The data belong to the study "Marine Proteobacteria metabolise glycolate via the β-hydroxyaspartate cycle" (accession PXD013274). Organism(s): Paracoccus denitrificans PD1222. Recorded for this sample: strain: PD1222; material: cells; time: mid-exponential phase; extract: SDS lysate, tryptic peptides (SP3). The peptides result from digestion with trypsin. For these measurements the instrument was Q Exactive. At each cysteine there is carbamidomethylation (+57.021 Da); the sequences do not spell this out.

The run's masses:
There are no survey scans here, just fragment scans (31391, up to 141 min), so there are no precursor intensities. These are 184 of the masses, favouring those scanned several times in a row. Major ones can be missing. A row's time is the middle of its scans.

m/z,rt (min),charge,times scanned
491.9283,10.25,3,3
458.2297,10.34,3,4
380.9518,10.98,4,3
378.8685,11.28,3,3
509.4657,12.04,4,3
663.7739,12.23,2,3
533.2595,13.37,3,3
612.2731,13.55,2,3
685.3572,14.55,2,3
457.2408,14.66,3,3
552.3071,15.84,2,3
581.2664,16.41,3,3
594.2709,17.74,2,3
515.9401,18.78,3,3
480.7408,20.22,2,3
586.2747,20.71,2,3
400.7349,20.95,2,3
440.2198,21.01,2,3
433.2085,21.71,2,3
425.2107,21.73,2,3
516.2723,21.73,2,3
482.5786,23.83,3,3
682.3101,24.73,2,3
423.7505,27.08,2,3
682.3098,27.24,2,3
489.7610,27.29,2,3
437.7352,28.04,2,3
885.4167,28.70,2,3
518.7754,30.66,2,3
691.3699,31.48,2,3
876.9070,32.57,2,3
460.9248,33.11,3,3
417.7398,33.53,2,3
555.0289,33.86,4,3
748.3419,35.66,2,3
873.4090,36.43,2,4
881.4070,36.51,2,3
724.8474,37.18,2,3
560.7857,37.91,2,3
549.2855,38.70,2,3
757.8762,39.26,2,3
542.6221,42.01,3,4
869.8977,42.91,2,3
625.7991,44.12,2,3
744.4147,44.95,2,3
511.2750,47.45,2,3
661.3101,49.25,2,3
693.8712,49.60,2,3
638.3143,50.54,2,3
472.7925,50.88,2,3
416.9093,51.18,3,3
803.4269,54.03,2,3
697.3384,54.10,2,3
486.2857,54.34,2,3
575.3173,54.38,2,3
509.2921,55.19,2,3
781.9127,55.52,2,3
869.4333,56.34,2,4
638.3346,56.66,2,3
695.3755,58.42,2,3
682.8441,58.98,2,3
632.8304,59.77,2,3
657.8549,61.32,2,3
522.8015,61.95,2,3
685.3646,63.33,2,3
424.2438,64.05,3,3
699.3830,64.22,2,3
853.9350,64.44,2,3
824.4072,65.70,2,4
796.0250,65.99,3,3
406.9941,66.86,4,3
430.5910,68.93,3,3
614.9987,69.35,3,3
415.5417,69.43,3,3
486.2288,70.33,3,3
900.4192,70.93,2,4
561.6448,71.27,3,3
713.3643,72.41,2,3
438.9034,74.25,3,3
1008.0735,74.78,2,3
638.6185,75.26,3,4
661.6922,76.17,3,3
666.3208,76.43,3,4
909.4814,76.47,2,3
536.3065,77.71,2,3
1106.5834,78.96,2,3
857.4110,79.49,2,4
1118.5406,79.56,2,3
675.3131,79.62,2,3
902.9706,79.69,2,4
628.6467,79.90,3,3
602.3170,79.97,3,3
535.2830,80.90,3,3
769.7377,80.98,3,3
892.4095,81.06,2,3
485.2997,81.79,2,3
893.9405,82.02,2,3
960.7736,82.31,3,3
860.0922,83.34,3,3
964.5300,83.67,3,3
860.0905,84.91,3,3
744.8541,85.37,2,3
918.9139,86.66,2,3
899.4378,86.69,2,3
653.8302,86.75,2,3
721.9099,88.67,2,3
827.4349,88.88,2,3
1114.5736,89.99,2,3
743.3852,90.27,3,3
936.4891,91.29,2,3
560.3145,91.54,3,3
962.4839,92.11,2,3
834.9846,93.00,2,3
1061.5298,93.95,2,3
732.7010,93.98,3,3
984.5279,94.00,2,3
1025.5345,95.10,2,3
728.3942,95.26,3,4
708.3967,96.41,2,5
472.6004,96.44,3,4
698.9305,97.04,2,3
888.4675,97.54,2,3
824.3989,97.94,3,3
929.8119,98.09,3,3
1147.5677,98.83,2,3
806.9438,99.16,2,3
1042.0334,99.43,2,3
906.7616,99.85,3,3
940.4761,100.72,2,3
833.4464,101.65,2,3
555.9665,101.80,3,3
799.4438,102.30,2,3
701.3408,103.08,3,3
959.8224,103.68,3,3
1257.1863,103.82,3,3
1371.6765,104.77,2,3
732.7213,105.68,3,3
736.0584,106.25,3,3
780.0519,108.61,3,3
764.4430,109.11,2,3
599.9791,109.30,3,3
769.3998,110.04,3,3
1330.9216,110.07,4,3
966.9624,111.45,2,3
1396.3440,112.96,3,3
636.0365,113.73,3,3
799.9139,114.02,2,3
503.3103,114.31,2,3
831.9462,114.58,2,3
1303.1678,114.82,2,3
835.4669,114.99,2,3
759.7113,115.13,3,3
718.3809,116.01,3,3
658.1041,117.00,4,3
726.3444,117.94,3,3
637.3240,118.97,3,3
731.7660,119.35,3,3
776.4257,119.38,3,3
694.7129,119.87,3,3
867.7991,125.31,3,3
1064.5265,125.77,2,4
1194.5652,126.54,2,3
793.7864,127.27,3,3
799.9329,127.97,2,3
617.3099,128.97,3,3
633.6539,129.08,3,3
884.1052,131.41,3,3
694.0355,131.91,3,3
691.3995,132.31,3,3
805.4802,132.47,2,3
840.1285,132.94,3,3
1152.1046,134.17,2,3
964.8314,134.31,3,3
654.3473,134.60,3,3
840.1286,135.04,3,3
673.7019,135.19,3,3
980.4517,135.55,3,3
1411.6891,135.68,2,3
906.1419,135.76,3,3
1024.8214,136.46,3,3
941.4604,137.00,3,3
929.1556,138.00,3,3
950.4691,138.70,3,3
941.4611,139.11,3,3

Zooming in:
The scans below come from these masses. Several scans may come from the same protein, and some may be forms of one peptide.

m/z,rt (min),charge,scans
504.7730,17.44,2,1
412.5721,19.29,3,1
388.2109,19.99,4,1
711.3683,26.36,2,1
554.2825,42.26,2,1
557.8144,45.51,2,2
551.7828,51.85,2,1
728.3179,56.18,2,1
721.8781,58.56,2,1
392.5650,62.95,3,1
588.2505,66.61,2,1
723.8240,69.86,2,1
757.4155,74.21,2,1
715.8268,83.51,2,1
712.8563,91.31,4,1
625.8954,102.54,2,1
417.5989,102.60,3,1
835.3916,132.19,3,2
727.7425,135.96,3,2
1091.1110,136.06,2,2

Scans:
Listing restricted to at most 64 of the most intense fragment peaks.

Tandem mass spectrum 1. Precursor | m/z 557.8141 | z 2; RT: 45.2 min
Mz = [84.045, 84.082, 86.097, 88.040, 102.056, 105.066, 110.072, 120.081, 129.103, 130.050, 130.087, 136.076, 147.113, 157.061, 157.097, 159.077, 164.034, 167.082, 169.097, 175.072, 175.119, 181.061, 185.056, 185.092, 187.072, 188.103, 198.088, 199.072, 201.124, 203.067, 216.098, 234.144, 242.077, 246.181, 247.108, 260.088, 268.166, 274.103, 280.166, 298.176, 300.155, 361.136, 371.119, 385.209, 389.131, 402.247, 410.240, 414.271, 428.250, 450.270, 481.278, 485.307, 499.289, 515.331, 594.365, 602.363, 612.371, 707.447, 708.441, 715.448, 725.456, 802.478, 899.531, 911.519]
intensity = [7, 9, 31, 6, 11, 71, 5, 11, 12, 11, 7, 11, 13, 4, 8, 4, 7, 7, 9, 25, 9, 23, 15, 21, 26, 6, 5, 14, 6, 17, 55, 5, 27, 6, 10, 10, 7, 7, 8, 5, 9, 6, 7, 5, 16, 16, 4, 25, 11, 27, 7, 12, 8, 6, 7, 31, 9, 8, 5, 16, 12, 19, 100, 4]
Peak labels: 84.045 (Q-NH3 immonium), 86.097 (L/I immonium), 175.119 (y1), 188.103 (a2), 198.088 (b2-H2O), 199.072 (b2-NH3), 216.098 (b2), 280.166 (PSI-H2O internal), 298.176 (PSI internal), 385.209 (PSIS internal), 402.247 (y4), 450.270 (y9 2+), 515.331 (y5), 602.363 (y6), 715.448 (y7), 802.478 (y8), 899.531 (y9)
Candidate: SQPSISIGVAR (prob. 99%)

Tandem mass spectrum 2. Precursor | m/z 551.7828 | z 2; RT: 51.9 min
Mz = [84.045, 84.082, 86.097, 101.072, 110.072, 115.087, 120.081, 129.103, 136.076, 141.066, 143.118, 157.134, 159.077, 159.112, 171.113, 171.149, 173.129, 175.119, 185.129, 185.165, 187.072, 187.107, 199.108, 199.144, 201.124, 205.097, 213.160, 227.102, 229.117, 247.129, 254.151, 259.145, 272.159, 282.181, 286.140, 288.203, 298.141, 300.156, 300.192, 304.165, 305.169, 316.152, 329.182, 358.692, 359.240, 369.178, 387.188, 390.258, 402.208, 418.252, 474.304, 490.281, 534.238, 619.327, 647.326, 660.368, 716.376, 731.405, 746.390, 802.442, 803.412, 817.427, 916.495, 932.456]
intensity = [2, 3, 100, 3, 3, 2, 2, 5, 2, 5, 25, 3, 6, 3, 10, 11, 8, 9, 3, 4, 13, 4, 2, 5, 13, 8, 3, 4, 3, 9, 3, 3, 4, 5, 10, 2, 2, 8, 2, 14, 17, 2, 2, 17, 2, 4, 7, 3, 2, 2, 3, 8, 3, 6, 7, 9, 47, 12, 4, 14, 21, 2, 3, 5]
Peak labels: 84.045 (E-H2O immonium), 86.097 (L/I immonium), 157.134 (AI-CO internal), 159.077 (a2), 173.129 (LS-CO internal), 175.119 (y1), 185.129 (AI internal), 187.072 (b2), 199.108 (PE-CO internal), 201.124 (LS internal), 227.102 (PE internal), 229.117 (DL internal), 272.159 (a3), 288.203 (y2), 298.141 (DLS-H2O internal), 300.156 (b3), 316.152 (DLS internal), 358.692 (y6 2+), 359.240 (y3), 369.178 (b4-H2O), 387.188 (b4), 402.208 (y7 2+), 490.281 (y4), 619.327 (y5), 716.376 (y6), 803.412 (y7), 916.495 (y8)
Candidate: ADLSPEMAIR (prob. 99%)

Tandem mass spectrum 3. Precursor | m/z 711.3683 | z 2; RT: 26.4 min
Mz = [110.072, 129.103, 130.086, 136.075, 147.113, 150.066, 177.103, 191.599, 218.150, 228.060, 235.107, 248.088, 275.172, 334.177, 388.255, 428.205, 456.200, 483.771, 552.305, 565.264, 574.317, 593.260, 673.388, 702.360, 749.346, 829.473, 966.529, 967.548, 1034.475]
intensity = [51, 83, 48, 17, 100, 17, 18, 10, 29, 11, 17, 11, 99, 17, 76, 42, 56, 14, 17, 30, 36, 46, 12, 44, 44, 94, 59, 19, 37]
Peak labels: 110.072 (H immonium), 129.103 (y1-H2O), 130.086 (y1-NH3), 147.113 (y1), 177.103 (a2), 218.150 (y2), 275.172 (y3), 388.255 (y4), 428.205 (a5), 456.200 (b5), 483.771 (y10 2+), 552.305 (y11 2+), 565.264 (a6), 574.317 (y6), 593.260 (b6), 673.388 (y7), 702.360 (p-H2O 2+), 749.346 (b8), 829.473 (y9), 966.529 (y10), 1034.475 (b11)
Candidate: GFGGHHGVVGELGAK (prob. 99%)

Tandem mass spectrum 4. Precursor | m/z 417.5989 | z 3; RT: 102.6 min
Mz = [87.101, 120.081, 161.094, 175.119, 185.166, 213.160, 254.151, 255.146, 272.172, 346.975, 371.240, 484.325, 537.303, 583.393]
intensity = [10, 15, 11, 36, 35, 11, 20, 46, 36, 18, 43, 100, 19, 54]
Peak labels: 161.094 (a2), 175.119 (y1), 185.166 (VL-CO internal), 213.160 (VL internal), 254.151 (PGV internal), 255.146 (y2-NH3), 272.172 (y2), 371.240 (y3), 484.325 (y4), 537.303 (b6-H2O), 583.393 (y5)
Candidate: TSLPGVLVLVPR (prob. 90%)

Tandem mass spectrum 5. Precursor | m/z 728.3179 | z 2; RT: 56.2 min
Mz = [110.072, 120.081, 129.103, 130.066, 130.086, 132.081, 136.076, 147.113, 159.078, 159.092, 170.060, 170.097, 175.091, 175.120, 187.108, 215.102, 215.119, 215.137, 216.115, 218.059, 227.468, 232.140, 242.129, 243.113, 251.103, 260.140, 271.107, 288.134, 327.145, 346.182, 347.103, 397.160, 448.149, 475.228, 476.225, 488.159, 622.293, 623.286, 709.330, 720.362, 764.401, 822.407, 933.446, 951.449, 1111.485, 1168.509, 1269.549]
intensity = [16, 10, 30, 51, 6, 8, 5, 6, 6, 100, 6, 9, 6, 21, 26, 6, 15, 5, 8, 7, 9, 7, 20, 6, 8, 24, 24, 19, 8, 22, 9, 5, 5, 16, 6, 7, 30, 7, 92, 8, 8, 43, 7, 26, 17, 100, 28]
Peak labels: 120.081 (F immonium), 159.078 (TG internal), 159.092 (W immonium), 175.120 (y1), 218.059 (GC internal), 232.140 (y2), 260.140 (a2), 288.134 (b2), 327.145 (b3-H2O), 346.182 (y3), 347.103 (GCE internal), 448.149 (TGCE internal), 475.228 (y4), 476.225 (y8 2+), 622.293 (y5), 709.330 (y6), 822.407 (y7), 933.446 (y8-H2O), 951.449 (y8), 1111.485 (y9), 1168.509 (y10), 1269.549 (y11)
Candidate: WTGCELSFENGR (prob. 99%)

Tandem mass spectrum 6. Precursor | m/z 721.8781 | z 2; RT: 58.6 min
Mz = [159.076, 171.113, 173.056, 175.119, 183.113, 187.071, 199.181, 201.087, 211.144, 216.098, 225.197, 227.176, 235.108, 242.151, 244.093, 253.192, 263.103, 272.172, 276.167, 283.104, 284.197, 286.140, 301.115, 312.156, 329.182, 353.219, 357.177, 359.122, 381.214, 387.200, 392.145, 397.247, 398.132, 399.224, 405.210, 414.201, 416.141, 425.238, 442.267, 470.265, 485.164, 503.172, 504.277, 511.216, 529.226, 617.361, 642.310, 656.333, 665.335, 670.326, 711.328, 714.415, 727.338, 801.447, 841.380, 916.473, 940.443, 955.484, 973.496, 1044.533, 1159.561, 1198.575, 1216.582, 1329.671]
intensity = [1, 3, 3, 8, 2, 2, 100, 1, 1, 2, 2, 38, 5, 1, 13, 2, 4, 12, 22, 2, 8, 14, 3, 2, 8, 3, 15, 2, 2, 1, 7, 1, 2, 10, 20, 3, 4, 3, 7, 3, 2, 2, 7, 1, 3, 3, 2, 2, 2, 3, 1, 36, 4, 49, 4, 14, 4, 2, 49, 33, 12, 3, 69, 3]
Peak labels: 159.076 (DA-CO internal), 171.113 (LG internal), 173.056 (GD internal), 175.119 (y1), 187.071 (DA internal), 199.181 (a2), 211.144 (PL internal), 227.176 (b2), 244.093 (GDA internal), 276.167 (y2), 284.197 (b3), 286.140 (LGD internal), 301.115 (GDAG internal), 357.177 (LGDA internal), 359.122 (DAGD internal), 381.214 (b4-H2O), 387.200 (y3-H2O), 397.247 (SPLV internal), 399.224 (b4), 405.210 (y3), 442.267 (a5), 470.265 (b5), 504.277 (y4), 617.361 (y5), 642.310 (b7), 656.333 (y13-H2O 2+), 665.335 (y13 2+), 711.328 (b8-H2O), 714.415 (y6), 801.447 (y7), 916.473 (y8), 955.484 (y9-H2O), 973.496 (y9), 1044.533 (y10), 1159.561 (y11), 1198.575 (y12-H2O), 1216.582 (y12), 1329.671 (y13)
Candidate: LLGDAGDSPLVETR (prob. 99%)
Probably co-isolated: DFEIVNPENDPR, charge 2, m/z 722.84; its peaks: 263.103 (b2), 272.172 (y2), 392.145 (b3), 727.338 (y6), 841.380 (y7), 940.443 (y8)

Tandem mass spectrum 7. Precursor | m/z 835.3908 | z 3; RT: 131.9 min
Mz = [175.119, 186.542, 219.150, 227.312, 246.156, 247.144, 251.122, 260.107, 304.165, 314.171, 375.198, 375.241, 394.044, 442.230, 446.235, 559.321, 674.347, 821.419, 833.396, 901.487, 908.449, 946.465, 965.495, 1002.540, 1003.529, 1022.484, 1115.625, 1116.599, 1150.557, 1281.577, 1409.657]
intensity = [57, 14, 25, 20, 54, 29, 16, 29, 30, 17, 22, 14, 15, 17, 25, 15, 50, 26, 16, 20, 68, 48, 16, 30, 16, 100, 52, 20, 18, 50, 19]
Peak labels: 175.119 (y1), 219.150 (a2), 246.156 (y2), 247.144 (b2), 260.107 (MQ internal), 304.165 (b3), 314.171 (IAE internal), 375.198 (y3), 446.235 (y4), 559.321 (y5), 674.347 (y6), 821.419 (y7), 833.396 (b8-H2O), 908.449 (y8), 946.465 (b9-H2O), 1022.484 (y9), 1150.557 (y10), 1281.577 (y11), 1409.657 (y12)
Candidate: VFGVSMETLMQMQNSFDIAEAR (prob. 99%)

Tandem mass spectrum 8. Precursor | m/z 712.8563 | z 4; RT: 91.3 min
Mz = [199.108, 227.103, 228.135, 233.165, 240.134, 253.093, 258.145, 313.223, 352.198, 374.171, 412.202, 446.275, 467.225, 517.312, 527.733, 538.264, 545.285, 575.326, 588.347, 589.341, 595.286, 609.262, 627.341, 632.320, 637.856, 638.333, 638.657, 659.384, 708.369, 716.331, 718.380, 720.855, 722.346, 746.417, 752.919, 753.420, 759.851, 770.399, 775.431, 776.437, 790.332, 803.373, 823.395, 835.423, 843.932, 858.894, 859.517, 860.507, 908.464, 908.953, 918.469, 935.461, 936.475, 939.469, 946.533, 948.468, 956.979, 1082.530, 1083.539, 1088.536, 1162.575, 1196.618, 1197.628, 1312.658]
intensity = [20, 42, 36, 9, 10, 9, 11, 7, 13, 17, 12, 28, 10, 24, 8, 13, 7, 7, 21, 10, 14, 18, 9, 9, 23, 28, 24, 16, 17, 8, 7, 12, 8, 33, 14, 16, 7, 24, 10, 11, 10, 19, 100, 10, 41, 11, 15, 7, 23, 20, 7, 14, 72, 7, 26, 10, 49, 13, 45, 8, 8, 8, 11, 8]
Peak labels: 199.108 (PE-CO internal), 227.103 (PE internal), 228.135 (VQ internal), 253.093 (HD internal), 352.198 (b3), 374.171 (PEF internal), 412.202 (b8 2+), 446.275 (y4), 467.225 (b4), 517.312 (y5), 538.264 (b5), 588.347 (y6), 595.286 (b6), 659.384 (y7), 708.369 (b7), 716.331 (PEFVQD internal), 746.417 (y8), 770.399 (y15 2+), 823.395 (b8), 835.423 (y16-NH3 2+), 843.932 (y16 2+), 918.469 (b9-H2O), 936.475 (b9), 946.533 (y10), 948.468 (y18-NH3 2+), 956.979 (y18 2+), 1162.575 (b11), 1197.628 (y12), 1312.658 (y13)
Candidate: TLHDAGLDLPEFVQDNHSLSAAAGTLR (prob. 90%)

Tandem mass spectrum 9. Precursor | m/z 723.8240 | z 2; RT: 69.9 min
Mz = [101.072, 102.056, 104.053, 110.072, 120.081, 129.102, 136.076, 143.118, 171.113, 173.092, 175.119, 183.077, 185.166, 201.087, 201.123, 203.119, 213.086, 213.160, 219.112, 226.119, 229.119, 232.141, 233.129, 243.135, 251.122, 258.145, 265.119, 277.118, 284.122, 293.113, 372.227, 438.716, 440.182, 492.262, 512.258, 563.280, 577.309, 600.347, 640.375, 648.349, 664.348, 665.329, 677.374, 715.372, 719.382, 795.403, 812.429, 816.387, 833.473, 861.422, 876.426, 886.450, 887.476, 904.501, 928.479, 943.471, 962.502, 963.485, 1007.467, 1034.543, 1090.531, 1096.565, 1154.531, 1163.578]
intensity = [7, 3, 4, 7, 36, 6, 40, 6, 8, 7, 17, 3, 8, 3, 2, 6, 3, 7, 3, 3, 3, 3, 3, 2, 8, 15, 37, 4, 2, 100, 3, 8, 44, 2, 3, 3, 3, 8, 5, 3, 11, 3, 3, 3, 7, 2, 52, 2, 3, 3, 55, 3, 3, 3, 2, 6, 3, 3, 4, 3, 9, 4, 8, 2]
Peak labels: 102.056 (E immonium), 104.053 (M immonium), 120.081 (F immonium), 136.076 (Y immonium), 173.092 (TA internal), 175.119 (y1), 213.086 (PD internal), 232.141 (y2), 265.119 (a2), 277.118 (EF internal), 293.113 (b2), 438.716 (y8 2+), 440.182 (b3), 492.262 (y4), 600.347 (y6-CH4SO), 664.348 (y6), 715.372 (y7-CH4SO), 812.429 (y8-CH4SO), 876.426 (y8), 943.471 (y9-CH4SO), 1007.467 (y9), 1090.531 (y10-CH4SO), 1154.531 (y10)
Candidate: YEFMPDTALM[+15.9949]GR (prob. 99%)

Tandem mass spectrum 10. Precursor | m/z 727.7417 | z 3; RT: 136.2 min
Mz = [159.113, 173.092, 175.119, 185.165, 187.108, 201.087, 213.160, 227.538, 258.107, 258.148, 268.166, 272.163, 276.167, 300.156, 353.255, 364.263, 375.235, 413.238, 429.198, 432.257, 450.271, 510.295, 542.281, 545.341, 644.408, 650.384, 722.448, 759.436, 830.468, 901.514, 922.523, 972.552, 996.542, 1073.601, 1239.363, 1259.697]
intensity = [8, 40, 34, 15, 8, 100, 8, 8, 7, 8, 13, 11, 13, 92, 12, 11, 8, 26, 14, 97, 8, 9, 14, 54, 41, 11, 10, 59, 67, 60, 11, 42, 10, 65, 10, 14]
Peak labels: 159.113 (SV-CO internal), 173.092 (a2), 175.119 (y1), 185.165 (VI-CO internal), 187.108 (SV internal), 201.087 (b2), 213.160 (VI internal), 258.107 (AAD internal), 268.166 (PLG internal), 272.163 (a3), 276.167 (y2), 300.156 (b3), 375.235 (y3), 413.238 (b4), 432.257 (y4), 542.281 (b5), 545.341 (y5), 644.408 (y6), 759.436 (y7), 830.468 (y8), 901.514 (y9), 922.523 (b9), 972.552 (y10), 1073.601 (y11), 1259.697 (y13)
Candidate: AEVIEPLGLSVTAAADVLGVTR (prob. 99%)

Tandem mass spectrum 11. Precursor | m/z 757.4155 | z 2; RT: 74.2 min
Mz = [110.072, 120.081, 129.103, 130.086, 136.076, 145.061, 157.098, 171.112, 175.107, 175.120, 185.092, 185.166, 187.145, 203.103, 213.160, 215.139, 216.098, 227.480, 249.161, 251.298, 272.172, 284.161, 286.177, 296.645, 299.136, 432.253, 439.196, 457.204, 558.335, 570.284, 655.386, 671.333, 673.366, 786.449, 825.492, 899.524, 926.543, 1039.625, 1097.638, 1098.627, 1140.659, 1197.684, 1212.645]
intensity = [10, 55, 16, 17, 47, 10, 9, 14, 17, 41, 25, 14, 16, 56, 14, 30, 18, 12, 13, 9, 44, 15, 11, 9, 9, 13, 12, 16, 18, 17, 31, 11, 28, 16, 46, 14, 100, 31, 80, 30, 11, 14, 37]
Peak labels: 175.107 (a2), 175.120 (y1), 185.092 (b2-H2O), 203.103 (b2), 284.161 (b3-H2O), 558.335 (y6), 673.366 (y7), 786.449 (y8), 899.524 (y9), 1097.638 (y11), 1212.645 (y12)
Candidate: TTVDPTLIDGAALAR (prob. 99%)

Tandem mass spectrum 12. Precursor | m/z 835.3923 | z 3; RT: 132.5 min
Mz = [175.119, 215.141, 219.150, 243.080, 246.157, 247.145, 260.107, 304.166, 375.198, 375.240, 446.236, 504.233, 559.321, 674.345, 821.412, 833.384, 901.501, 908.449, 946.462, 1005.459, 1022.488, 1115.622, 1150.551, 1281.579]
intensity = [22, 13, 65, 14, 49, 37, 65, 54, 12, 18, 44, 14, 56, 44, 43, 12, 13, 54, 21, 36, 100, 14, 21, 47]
Same precursor as scan 7. Shared peaks include scan 7's y3, y4, y5, y6, y7, y8, y9 and y10.
Peak labels: 175.119 (y1), 215.141 (TL internal), 219.150 (a2), 246.157 (y2), 247.145 (b2), 260.107 (MQ internal), 304.166 (b3), 375.198 (y3), 446.236 (y4), 504.233 (LMQM internal), 559.321 (y5), 674.345 (y6), 821.412 (y7), 833.384 (b8-H2O), 908.449 (y8), 1005.459 (y9-NH3), 1022.488 (y9), 1150.551 (y10)
Candidate: VFGVSMETLMQMQNSFDIAEAR (prob. 99%)

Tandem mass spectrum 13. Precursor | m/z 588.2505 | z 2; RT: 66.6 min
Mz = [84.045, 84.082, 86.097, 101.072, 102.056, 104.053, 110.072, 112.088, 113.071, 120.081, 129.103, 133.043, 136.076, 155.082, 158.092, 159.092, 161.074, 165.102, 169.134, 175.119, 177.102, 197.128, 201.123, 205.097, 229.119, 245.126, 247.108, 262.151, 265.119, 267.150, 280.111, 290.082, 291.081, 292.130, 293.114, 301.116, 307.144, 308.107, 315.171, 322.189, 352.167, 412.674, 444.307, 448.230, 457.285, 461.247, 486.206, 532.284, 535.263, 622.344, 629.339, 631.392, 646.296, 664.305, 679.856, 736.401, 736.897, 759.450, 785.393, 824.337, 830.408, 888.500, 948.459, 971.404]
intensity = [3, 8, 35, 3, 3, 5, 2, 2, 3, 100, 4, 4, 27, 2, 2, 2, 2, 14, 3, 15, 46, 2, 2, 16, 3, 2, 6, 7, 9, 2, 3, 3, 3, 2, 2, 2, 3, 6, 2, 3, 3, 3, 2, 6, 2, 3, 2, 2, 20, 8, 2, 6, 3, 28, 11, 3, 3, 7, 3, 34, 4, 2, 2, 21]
Peak labels: 84.045 (E-H2O immonium), 102.056 (E immonium), 112.088 (R-NH3 immonium), 120.081 (F immonium), 133.043 (C(cam) immonium), 158.092 (y1-NH3), 159.092 (W immonium), 175.119 (y1), 177.102 (a2), 205.097 (b2), 245.126 (y2-NH3), 262.151 (y2), 280.111 (FC-CO internal), 290.082 (CE internal), 308.107 (FC internal), 352.167 (b3), 412.674 (y6 2+), 448.230 (y3), 486.206 (y7 2+), 535.263 (y4), 646.296 (y5-H2O), 664.305 (y5), 824.337 (y6), 971.404 (y7)
Candidate: GFFCESWSR (prob. 99%)

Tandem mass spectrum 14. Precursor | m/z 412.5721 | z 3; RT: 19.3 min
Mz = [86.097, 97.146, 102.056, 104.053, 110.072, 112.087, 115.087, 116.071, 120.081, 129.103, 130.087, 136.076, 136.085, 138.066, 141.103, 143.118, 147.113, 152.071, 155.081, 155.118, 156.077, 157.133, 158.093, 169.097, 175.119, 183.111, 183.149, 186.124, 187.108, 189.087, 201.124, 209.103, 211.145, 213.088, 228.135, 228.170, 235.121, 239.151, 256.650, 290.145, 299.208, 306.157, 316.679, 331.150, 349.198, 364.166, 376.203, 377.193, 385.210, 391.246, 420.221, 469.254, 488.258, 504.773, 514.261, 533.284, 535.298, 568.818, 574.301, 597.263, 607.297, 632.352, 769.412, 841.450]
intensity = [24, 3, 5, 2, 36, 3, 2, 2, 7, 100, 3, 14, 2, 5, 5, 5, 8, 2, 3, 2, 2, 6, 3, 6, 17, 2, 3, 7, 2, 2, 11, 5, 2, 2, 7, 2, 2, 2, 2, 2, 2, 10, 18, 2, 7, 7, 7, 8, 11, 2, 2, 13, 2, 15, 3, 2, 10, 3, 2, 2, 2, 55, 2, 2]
Peak labels: 110.072 (H immonium), 112.087 (R-NH3 immonium), 120.081 (F immonium), 141.103 (b3-H2O 2+), 158.093 (y1-NH3), 175.119 (y1), 211.145 (b2-NH3), 228.170 (b2), 299.208 (b3), 306.157 (PAH internal), 316.679 (y6 2+), 377.193 (APAH internal), 385.210 (y7 2+), 469.254 (y9 2+), 504.773 (y10 2+), 535.298 (y5), 568.818 (y11 2+), 632.352 (y6), 769.412 (y7)
Candidate: VKAPAHPGGFVR (prob. 99%)

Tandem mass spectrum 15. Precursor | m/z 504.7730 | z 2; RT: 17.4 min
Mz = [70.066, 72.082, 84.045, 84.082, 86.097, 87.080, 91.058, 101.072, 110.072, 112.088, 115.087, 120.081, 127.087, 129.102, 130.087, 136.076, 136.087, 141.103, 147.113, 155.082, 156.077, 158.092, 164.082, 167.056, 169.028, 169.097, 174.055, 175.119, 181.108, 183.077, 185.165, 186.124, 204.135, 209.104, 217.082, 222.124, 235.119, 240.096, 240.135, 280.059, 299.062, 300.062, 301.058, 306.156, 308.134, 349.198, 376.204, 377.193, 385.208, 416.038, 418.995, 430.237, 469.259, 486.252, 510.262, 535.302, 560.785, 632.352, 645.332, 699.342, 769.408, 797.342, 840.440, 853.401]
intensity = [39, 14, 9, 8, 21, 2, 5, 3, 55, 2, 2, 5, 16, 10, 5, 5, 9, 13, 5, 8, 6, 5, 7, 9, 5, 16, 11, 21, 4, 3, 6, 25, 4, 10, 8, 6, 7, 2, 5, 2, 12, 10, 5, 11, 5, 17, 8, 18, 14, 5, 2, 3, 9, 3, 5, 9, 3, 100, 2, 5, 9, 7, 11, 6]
Compared with scan 14, this peptide measures about 227.16 Da lighter. Recurring here: scan 14's y1, y5, y6, y7, y7 2+ and y9 2+.
Peak labels: 70.066 (P immonium), 72.082 (V immonium), 110.072 (H immonium), 112.088 (R-NH3 immonium), 120.081 (F immonium), 127.087 (PG-CO internal), 141.103 (a2), 155.082 (PG internal), 158.092 (y1-NH3), 169.097 (b2), 175.119 (y1), 181.108 (AH-CO internal), 209.104 (AH internal), 222.124 (b3-H2O), 235.119 (HP internal), 240.135 (b3), 306.156 (PAH internal), 349.198 (a4), 377.193 (b4), 385.208 (y7 2+), 469.259 (y9 2+), 535.302 (y5), 632.352 (y6), 769.408 (y7), 840.440 (y8)
Candidate: APAHPGGFVR (prob. 99%)

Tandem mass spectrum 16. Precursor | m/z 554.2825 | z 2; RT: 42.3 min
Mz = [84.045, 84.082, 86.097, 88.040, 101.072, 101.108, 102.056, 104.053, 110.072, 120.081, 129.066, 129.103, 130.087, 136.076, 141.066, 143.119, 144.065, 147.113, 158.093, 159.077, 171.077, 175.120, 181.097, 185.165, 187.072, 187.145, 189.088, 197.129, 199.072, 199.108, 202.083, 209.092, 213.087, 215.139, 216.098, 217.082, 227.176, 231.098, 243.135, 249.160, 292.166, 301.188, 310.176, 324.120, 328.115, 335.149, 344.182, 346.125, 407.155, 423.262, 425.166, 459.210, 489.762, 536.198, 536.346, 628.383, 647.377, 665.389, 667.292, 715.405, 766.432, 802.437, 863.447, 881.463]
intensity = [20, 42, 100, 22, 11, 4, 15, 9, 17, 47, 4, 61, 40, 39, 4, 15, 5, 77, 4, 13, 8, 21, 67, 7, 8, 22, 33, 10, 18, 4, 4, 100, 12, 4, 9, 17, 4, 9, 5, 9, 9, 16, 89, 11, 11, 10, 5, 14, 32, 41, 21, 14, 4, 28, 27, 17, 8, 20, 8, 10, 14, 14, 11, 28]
Peak labels: 84.045 (E-H2O immonium), 84.082 (K-NH3 immonium), 86.097 (L/I immonium), 88.040 (D immonium), 101.108 (K immonium), 102.056 (a1), 129.103 (y1-H2O), 130.087 (y1-NH3), 136.076 (Y immonium), 147.113 (y1), 189.088 (DT-CO internal), 199.072 (DT-H2O internal), 199.108 (a2), 209.092 (b2-H2O), 213.087 (PD internal), 215.139 (EI-CO internal), 217.082 (DT internal), 227.176 (IL internal), 231.098 (TE internal), 243.135 (EI internal), 292.166 (y2-H2O), 310.176 (y2), 324.120 (b3-H2O), 328.115 (DTE-H2O internal), 344.182 (TEI internal), 346.125 (DTE internal), 423.262 (y3), 425.166 (b4-H2O), 459.210 (DTEI internal), 489.762 (y8 2+), 536.346 (y4), 647.377 (y5-H2O), 665.389 (y5), 667.292 (b6-H2O), 766.432 (y6), 863.447 (y7-H2O), 881.463 (y7)
Candidate: EPDTEILYK (prob. 99%)

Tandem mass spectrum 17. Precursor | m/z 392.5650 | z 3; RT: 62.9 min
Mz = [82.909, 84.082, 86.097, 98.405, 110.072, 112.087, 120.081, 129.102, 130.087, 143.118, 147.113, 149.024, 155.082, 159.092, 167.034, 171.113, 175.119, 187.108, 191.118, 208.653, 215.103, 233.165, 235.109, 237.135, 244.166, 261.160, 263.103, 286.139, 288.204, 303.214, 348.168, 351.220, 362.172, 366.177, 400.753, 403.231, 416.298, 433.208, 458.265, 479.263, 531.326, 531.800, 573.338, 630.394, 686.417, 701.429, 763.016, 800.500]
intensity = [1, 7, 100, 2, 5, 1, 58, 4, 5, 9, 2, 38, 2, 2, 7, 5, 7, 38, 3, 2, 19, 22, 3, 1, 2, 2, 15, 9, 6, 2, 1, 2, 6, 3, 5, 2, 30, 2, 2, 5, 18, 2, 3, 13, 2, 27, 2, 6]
Peak labels: 84.082 (K-NH3 immonium), 86.097 (L/I immonium), 112.087 (R-NH3 immonium), 120.081 (F immonium), 129.102 (y1-H2O), 130.087 (y1-NH3), 143.118 (VA-CO internal), 147.113 (y1), 171.113 (VA internal), 187.108 (DV-CO internal), 208.653 (y3 2+), 215.103 (DV internal), 233.165 (a2), 235.109 (FD-CO internal), 261.160 (b2), 263.103 (FD internal), 286.139 (DVA internal), 303.214 (y2), 351.220 (y6 2+), 362.172 (FDV internal), 400.753 (y7 2+), 416.298 (y3), 433.208 (FDVA internal), 458.265 (y8 2+), 531.326 (y4), 531.800 (y9 2+), 630.394 (y5), 701.429 (y6), 800.500 (y7)
Candidate: LFDVAVDIRK (prob. 99%)

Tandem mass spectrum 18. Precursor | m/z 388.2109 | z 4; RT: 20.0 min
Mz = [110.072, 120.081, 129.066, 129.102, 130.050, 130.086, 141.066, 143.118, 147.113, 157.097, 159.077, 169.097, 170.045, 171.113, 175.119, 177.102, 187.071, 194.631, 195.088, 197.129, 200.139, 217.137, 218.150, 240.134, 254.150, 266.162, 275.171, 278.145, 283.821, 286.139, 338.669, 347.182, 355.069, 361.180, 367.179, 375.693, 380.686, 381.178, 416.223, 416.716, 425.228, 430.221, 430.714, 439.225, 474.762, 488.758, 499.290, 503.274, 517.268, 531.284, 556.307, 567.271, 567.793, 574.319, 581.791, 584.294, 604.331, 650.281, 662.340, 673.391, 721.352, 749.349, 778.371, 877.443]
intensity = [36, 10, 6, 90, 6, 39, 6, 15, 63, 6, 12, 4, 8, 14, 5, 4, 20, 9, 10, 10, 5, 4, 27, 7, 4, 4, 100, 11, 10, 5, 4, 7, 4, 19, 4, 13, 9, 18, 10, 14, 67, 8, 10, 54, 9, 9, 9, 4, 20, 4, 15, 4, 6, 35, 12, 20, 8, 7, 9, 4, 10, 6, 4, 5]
Compared with scan 3, this peptide measures about 128.09 Da heavier. Shared peaks include that scan's y1, y2, y3, y6 and y7. Shifted by that mass: that scan's b5 to 584.294 (b6 here), b6 to 721.352 (b7 here), b8 to 877.443 (b9 here).
Peak labels: 110.072 (H immonium), 120.081 (F immonium), 129.066 (GA internal), 129.102 (y1-H2O), 130.086 (y1-NH3), 143.118 (LG-CO internal), 147.113 (y1), 157.097 (GV internal), 159.077 (GE-CO internal), 169.097 (b2-NH3), 171.113 (LG internal), 187.071 (GE internal), 194.631 (y4 2+), 195.088 (GH internal), 200.139 (y2-H2O), 218.150 (y2), 275.171 (y3), 286.139 (VGE internal), 361.180 (b7 2+), 380.686 (b8-H2O 2+), 381.178 (b8-NH3 2+), 430.221 (b9-H2O 2+), 430.714 (b9-NH3 2+), 439.225 (b9 2+), 474.762 (y10-H2O 2+), 488.758 (b10 2+), 499.290 (y5-H2O), 517.268 (b11 2+), 556.307 (y6-H2O), 567.271 (b6-NH3), 574.319 (y6), 581.791 (b12 2+), 584.294 (b6), 673.391 (y7), 721.352 (b7), 778.371 (b8), 877.443 (b9)
Candidate: KGFGGHHGVVGELGAK (prob. 99%)

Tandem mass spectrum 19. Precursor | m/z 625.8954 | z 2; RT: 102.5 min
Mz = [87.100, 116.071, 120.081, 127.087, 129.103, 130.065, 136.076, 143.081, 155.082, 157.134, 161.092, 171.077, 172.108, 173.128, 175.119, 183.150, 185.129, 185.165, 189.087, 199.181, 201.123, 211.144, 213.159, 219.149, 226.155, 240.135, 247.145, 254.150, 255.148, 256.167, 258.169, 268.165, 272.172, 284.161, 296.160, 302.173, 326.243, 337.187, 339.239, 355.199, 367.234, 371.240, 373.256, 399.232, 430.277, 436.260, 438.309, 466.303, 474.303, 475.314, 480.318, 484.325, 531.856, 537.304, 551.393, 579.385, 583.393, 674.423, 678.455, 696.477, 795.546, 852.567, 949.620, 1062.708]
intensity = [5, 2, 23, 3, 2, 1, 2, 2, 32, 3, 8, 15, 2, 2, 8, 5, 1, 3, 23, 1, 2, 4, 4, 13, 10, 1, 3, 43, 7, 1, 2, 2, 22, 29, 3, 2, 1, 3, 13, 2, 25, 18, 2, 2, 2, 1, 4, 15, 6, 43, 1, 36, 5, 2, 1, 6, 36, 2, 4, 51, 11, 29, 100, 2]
The same neutral mass as scan 4, at another charge and at about the same time. Recurring here: scan 4's y1, y2, y3, y4 and y5.
Peak labels: 127.087 (PG-CO internal), 155.082 (PG internal), 161.092 (a2), 171.077 (b2-H2O), 173.128 (SL-CO internal), 175.119 (y1), 183.150 (LP-CO internal), 185.165 (VL-CO internal), 189.087 (b2), 201.123 (SL internal), 211.144 (LP internal), 213.159 (VL internal), 254.150 (PGV internal), 255.148 (y2-NH3), 268.165 (LPG internal), 272.172 (y2), 284.161 (b3-H2O), 302.173 (b3), 326.243 (LVL internal), 355.199 (SLPG internal), 367.234 (LPGV internal), 371.240 (y3), 466.303 (PGVLV internal), 475.314 (y9 2+), 484.325 (y4), 531.856 (y10 2+), 537.304 (b6-H2O), 579.385 (PGVLVL internal), 583.393 (y5), 696.477 (y6), 795.546 (y7), 852.567 (y8), 949.620 (y9), 1062.708 (y10)
Candidate: TSLPGVLVLVPR (prob. 99%)

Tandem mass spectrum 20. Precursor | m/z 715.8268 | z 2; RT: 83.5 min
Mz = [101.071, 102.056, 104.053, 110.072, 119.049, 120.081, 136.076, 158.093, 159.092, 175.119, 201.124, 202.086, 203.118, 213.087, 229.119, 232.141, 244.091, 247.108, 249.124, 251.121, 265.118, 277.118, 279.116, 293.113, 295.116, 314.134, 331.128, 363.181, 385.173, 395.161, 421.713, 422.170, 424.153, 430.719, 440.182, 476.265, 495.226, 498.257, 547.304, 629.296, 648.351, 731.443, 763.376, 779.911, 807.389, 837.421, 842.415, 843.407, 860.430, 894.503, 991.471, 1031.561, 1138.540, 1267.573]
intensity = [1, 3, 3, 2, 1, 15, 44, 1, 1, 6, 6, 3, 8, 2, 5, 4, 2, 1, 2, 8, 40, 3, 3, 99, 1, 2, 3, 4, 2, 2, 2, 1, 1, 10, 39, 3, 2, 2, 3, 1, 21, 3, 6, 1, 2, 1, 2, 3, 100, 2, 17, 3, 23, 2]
Against scan 9, this peptide measures about 15.99 Da lighter. Shared peaks include that scan's b2, b3, y1 and y2. Shifted by that mass, divided by the ion's charge: that scan's y4 to 476.265, y6 to 648.351, y8 to 860.430, y8 2+ to 430.719, y9 to 991.471.
Peak labels: 102.056 (E immonium), 104.053 (M immonium), 120.081 (F immonium), 136.076 (Y immonium), 158.093 (y1-NH3), 175.119 (y1), 213.087 (PD internal), 232.141 (y2), 249.124 (EF-CO internal), 251.121 (FM-CO internal), 265.118 (a2), 277.118 (EF internal), 279.116 (FM internal), 293.113 (b2), 314.134 (PDT internal), 363.181 (y3), 385.173 (PDTA internal), 421.713 (y8-H2O 2+), 422.170 (b3-H2O), 430.719 (y8 2+), 440.182 (b3), 476.265 (y4), 498.257 (PDTAL internal), 547.304 (y5), 629.296 (PDTALM internal), 648.351 (y6), 763.376 (y7), 842.415 (y8-H2O), 843.407 (y8-NH3), 860.430 (y8), 991.471 (y9), 1138.540 (y10), 1267.573 (y11)
Candidate: YEFMPDTALMGR (prob. 99%)

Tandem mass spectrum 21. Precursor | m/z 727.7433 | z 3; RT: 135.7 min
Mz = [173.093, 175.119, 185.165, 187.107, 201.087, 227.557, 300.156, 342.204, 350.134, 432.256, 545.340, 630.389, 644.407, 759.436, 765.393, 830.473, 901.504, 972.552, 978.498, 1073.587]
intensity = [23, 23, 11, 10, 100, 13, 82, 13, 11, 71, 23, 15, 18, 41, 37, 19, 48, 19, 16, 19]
Same precursor as scan 10. Shared peaks include that scan's y4, y5, y6, y7, y8, y9, y10 and y11.
Peak labels: 173.093 (a2), 175.119 (y1), 187.107 (SV internal), 201.087 (b2), 300.156 (b3), 342.204 (EVI internal), 432.256 (y4), 545.340 (y5), 644.407 (y6), 759.436 (y7), 830.473 (y8), 901.504 (y9), 972.552 (y10), 1073.587 (y11)
Candidate: AEVIEPLGLSVTAAADVLGVTR (prob. 99%)

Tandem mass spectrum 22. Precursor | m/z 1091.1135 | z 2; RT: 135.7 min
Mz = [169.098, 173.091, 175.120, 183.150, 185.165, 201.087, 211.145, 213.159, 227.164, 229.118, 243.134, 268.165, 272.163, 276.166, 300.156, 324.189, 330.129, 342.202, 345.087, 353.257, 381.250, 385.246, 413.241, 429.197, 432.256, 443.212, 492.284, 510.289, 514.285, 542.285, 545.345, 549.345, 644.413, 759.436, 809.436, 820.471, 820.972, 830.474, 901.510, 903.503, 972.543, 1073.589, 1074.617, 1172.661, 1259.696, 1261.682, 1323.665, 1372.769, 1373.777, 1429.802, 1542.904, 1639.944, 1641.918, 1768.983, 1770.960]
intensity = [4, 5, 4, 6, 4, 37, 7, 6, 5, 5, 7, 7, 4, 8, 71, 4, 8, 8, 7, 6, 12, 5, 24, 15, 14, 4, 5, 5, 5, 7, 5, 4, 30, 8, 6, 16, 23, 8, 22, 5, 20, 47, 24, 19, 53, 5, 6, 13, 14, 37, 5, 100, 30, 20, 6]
Same neutral mass as scan 21, in a different charge state and at about the same time. Recurring here: scan 21's y4, y5, y6, y7, y8, y9, y10 and y11.
Peak labels: 173.091 (a2), 175.120 (y1), 183.150 (PL-CO internal), 185.165 (VI-CO internal), 201.087 (b2), 211.145 (PL internal), 213.159 (VI internal), 229.118 (EV internal), 243.134 (IE internal), 268.165 (PLG internal), 272.163 (a3), 276.166 (y2), 300.156 (b3), 324.189 (EVI-H2O internal), 342.202 (EVI internal), 381.250 (PLGL internal), 385.246 (a4), 413.241 (b4), 432.256 (y4), 514.285 (a5), 542.285 (b5), 545.345 (y5), 644.413 (y6), 759.436 (y7), 809.436 (b8), 820.471 (y17 2+), 820.972 (y17 2+ isotope), 830.474 (y8), 901.510 (y9), 972.543 (y10), 1073.589 (y11), 1172.661 (y12), 1259.696 (y13), 1372.769 (y14), 1373.777 (y14 isotope), 1429.802 (y15), 1542.904 (y16), 1639.944 (y17), 1768.983 (y18)
Candidate: AEVIEPLGLSVTAAADVLGVTR (prob. 99%)

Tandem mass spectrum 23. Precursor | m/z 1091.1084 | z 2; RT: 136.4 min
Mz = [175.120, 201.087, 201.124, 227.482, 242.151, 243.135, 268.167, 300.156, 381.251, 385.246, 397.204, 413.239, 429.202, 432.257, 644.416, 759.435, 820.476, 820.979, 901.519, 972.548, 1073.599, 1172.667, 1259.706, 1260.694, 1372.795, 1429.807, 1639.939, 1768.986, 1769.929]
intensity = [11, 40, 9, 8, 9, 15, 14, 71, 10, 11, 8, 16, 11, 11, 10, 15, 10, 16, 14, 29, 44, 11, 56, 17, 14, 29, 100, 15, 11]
The same neutral mass as scan 10, in a different charge state and at about the same time. Shared peaks include scan 10's y1, y4, y6, y7, y9, y10, y11 and y13.
Peak labels: 175.120 (y1), 201.087 (b2), 201.124 (LS internal), 243.135 (IE internal), 268.167 (PLG internal), 300.156 (b3), 381.251 (PLGL internal), 385.246 (a4), 413.239 (b4), 432.257 (y4), 644.416 (y6), 759.435 (y7), 820.476 (y17 2+), 820.979 (y17 2+ isotope), 901.519 (y9), 972.548 (y10), 1073.599 (y11), 1172.667 (y12), 1259.706 (y13), 1372.795 (y14), 1429.807 (y15), 1639.939 (y17), 1768.986 (y18)
Candidate: AEVIEPLGLSVTAAADVLGVTR (prob. 99%)

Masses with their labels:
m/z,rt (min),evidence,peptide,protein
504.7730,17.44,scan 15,APAHPGGFVR,"Plasmid maintenance system antidote protein, XRE family (A1B3G1)"
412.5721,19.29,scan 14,VKAPAHPGGFVR,"Plasmid maintenance system antidote protein, XRE family (A1B3G1)"
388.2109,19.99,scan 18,KGFGGHHGVVGELGAK,MltA-interacting MipA family protein (A1B2V1)
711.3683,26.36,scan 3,GFGGHHGVVGELGAK,MltA-interacting MipA family protein (A1B2V1)
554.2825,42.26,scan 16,EPDTEILYK,"dTDP-4-dehydrorhamnose 3,5-epimerase (A1B3X0)"
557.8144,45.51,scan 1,SQPSISIGVAR,MltA-interacting MipA family protein (A1B2V1)
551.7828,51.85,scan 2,ADLSPEMAIR,"Plasmid maintenance system antidote protein, XRE family (A1B3G1)"
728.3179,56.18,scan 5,WTGCELSFENGR,"dTDP-4-dehydrorhamnose 3,5-epimerase (A1B3X0)"
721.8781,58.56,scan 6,LLGDAGDSPLVETR,MltA-interacting MipA family protein (A1B2V1)
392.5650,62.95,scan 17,LFDVAVDIRK,"dTDP-4-dehydrorhamnose 3,5-epimerase (A1B3X0)"
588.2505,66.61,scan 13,GFFCESWSR,"dTDP-4-dehydrorhamnose 3,5-epimerase (A1B3X0)"
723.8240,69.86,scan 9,YEFMPDTALM[+15.9949]GR,MltA-interacting MipA family protein (A1B2V1)
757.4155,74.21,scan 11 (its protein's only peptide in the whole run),TTVDPTLIDGAALAR,Anaerobic ribonucleoside-triphosphate reductase activating protein (A1B6C6) (rests on one peptide)
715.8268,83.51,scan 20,YEFMPDTALMGR,MltA-interacting MipA family protein (A1B2V1)
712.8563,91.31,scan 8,TLHDAGLDLPEFVQDNHSLSAAAGTLR,"dTDP-4-dehydrorhamnose 3,5-epimerase (A1B3X0)"
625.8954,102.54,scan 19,TSLPGVLVLVPR,"dTDP-4-dehydrorhamnose 3,5-epimerase (A1B3X0)"
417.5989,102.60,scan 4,TSLPGVLVLVPR,"dTDP-4-dehydrorhamnose 3,5-epimerase (A1B3X0)"
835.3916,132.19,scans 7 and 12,VFGVSMETLMQMQNSFDIAEAR,"Plasmid maintenance system antidote protein, XRE family (A1B3G1)"
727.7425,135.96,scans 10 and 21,AEVIEPLGLSVTAAADVLGVTR,"Plasmid maintenance system antidote protein, XRE family (A1B3G1)"
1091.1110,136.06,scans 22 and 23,AEVIEPLGLSVTAAADVLGVTR,"Plasmid maintenance system antidote protein, XRE family (A1B3G1)"

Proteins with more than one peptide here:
- Scans 1, 3, 6, 9, 18 and 20: 5 peptides of MltA-interacting MipA family protein (Pden_1748, A1B2V1). These scans cover residues 120-135, 195-206 and 212-236 of its 242 residues.
- Scans 2, 7, 10, 12, 14, 15, 21, 22 and 23: 5 peptides of Plasmid maintenance system antidote protein, XRE family (Pden_1963, A1B3G1). These scans cover residues 6-39, 50-59 and 63-84 of its 99 residues.
- Scans 4, 5, 8, 13, 16, 17 and 19: 6 peptides of dTDP-4-dehydrorhamnose 3,5-epimerase (Pden_2122, A1B3X0). These scans cover residues 6-17, 24-32, 34-60, 82-91, 99-110 and 126-134 of its 193 residues.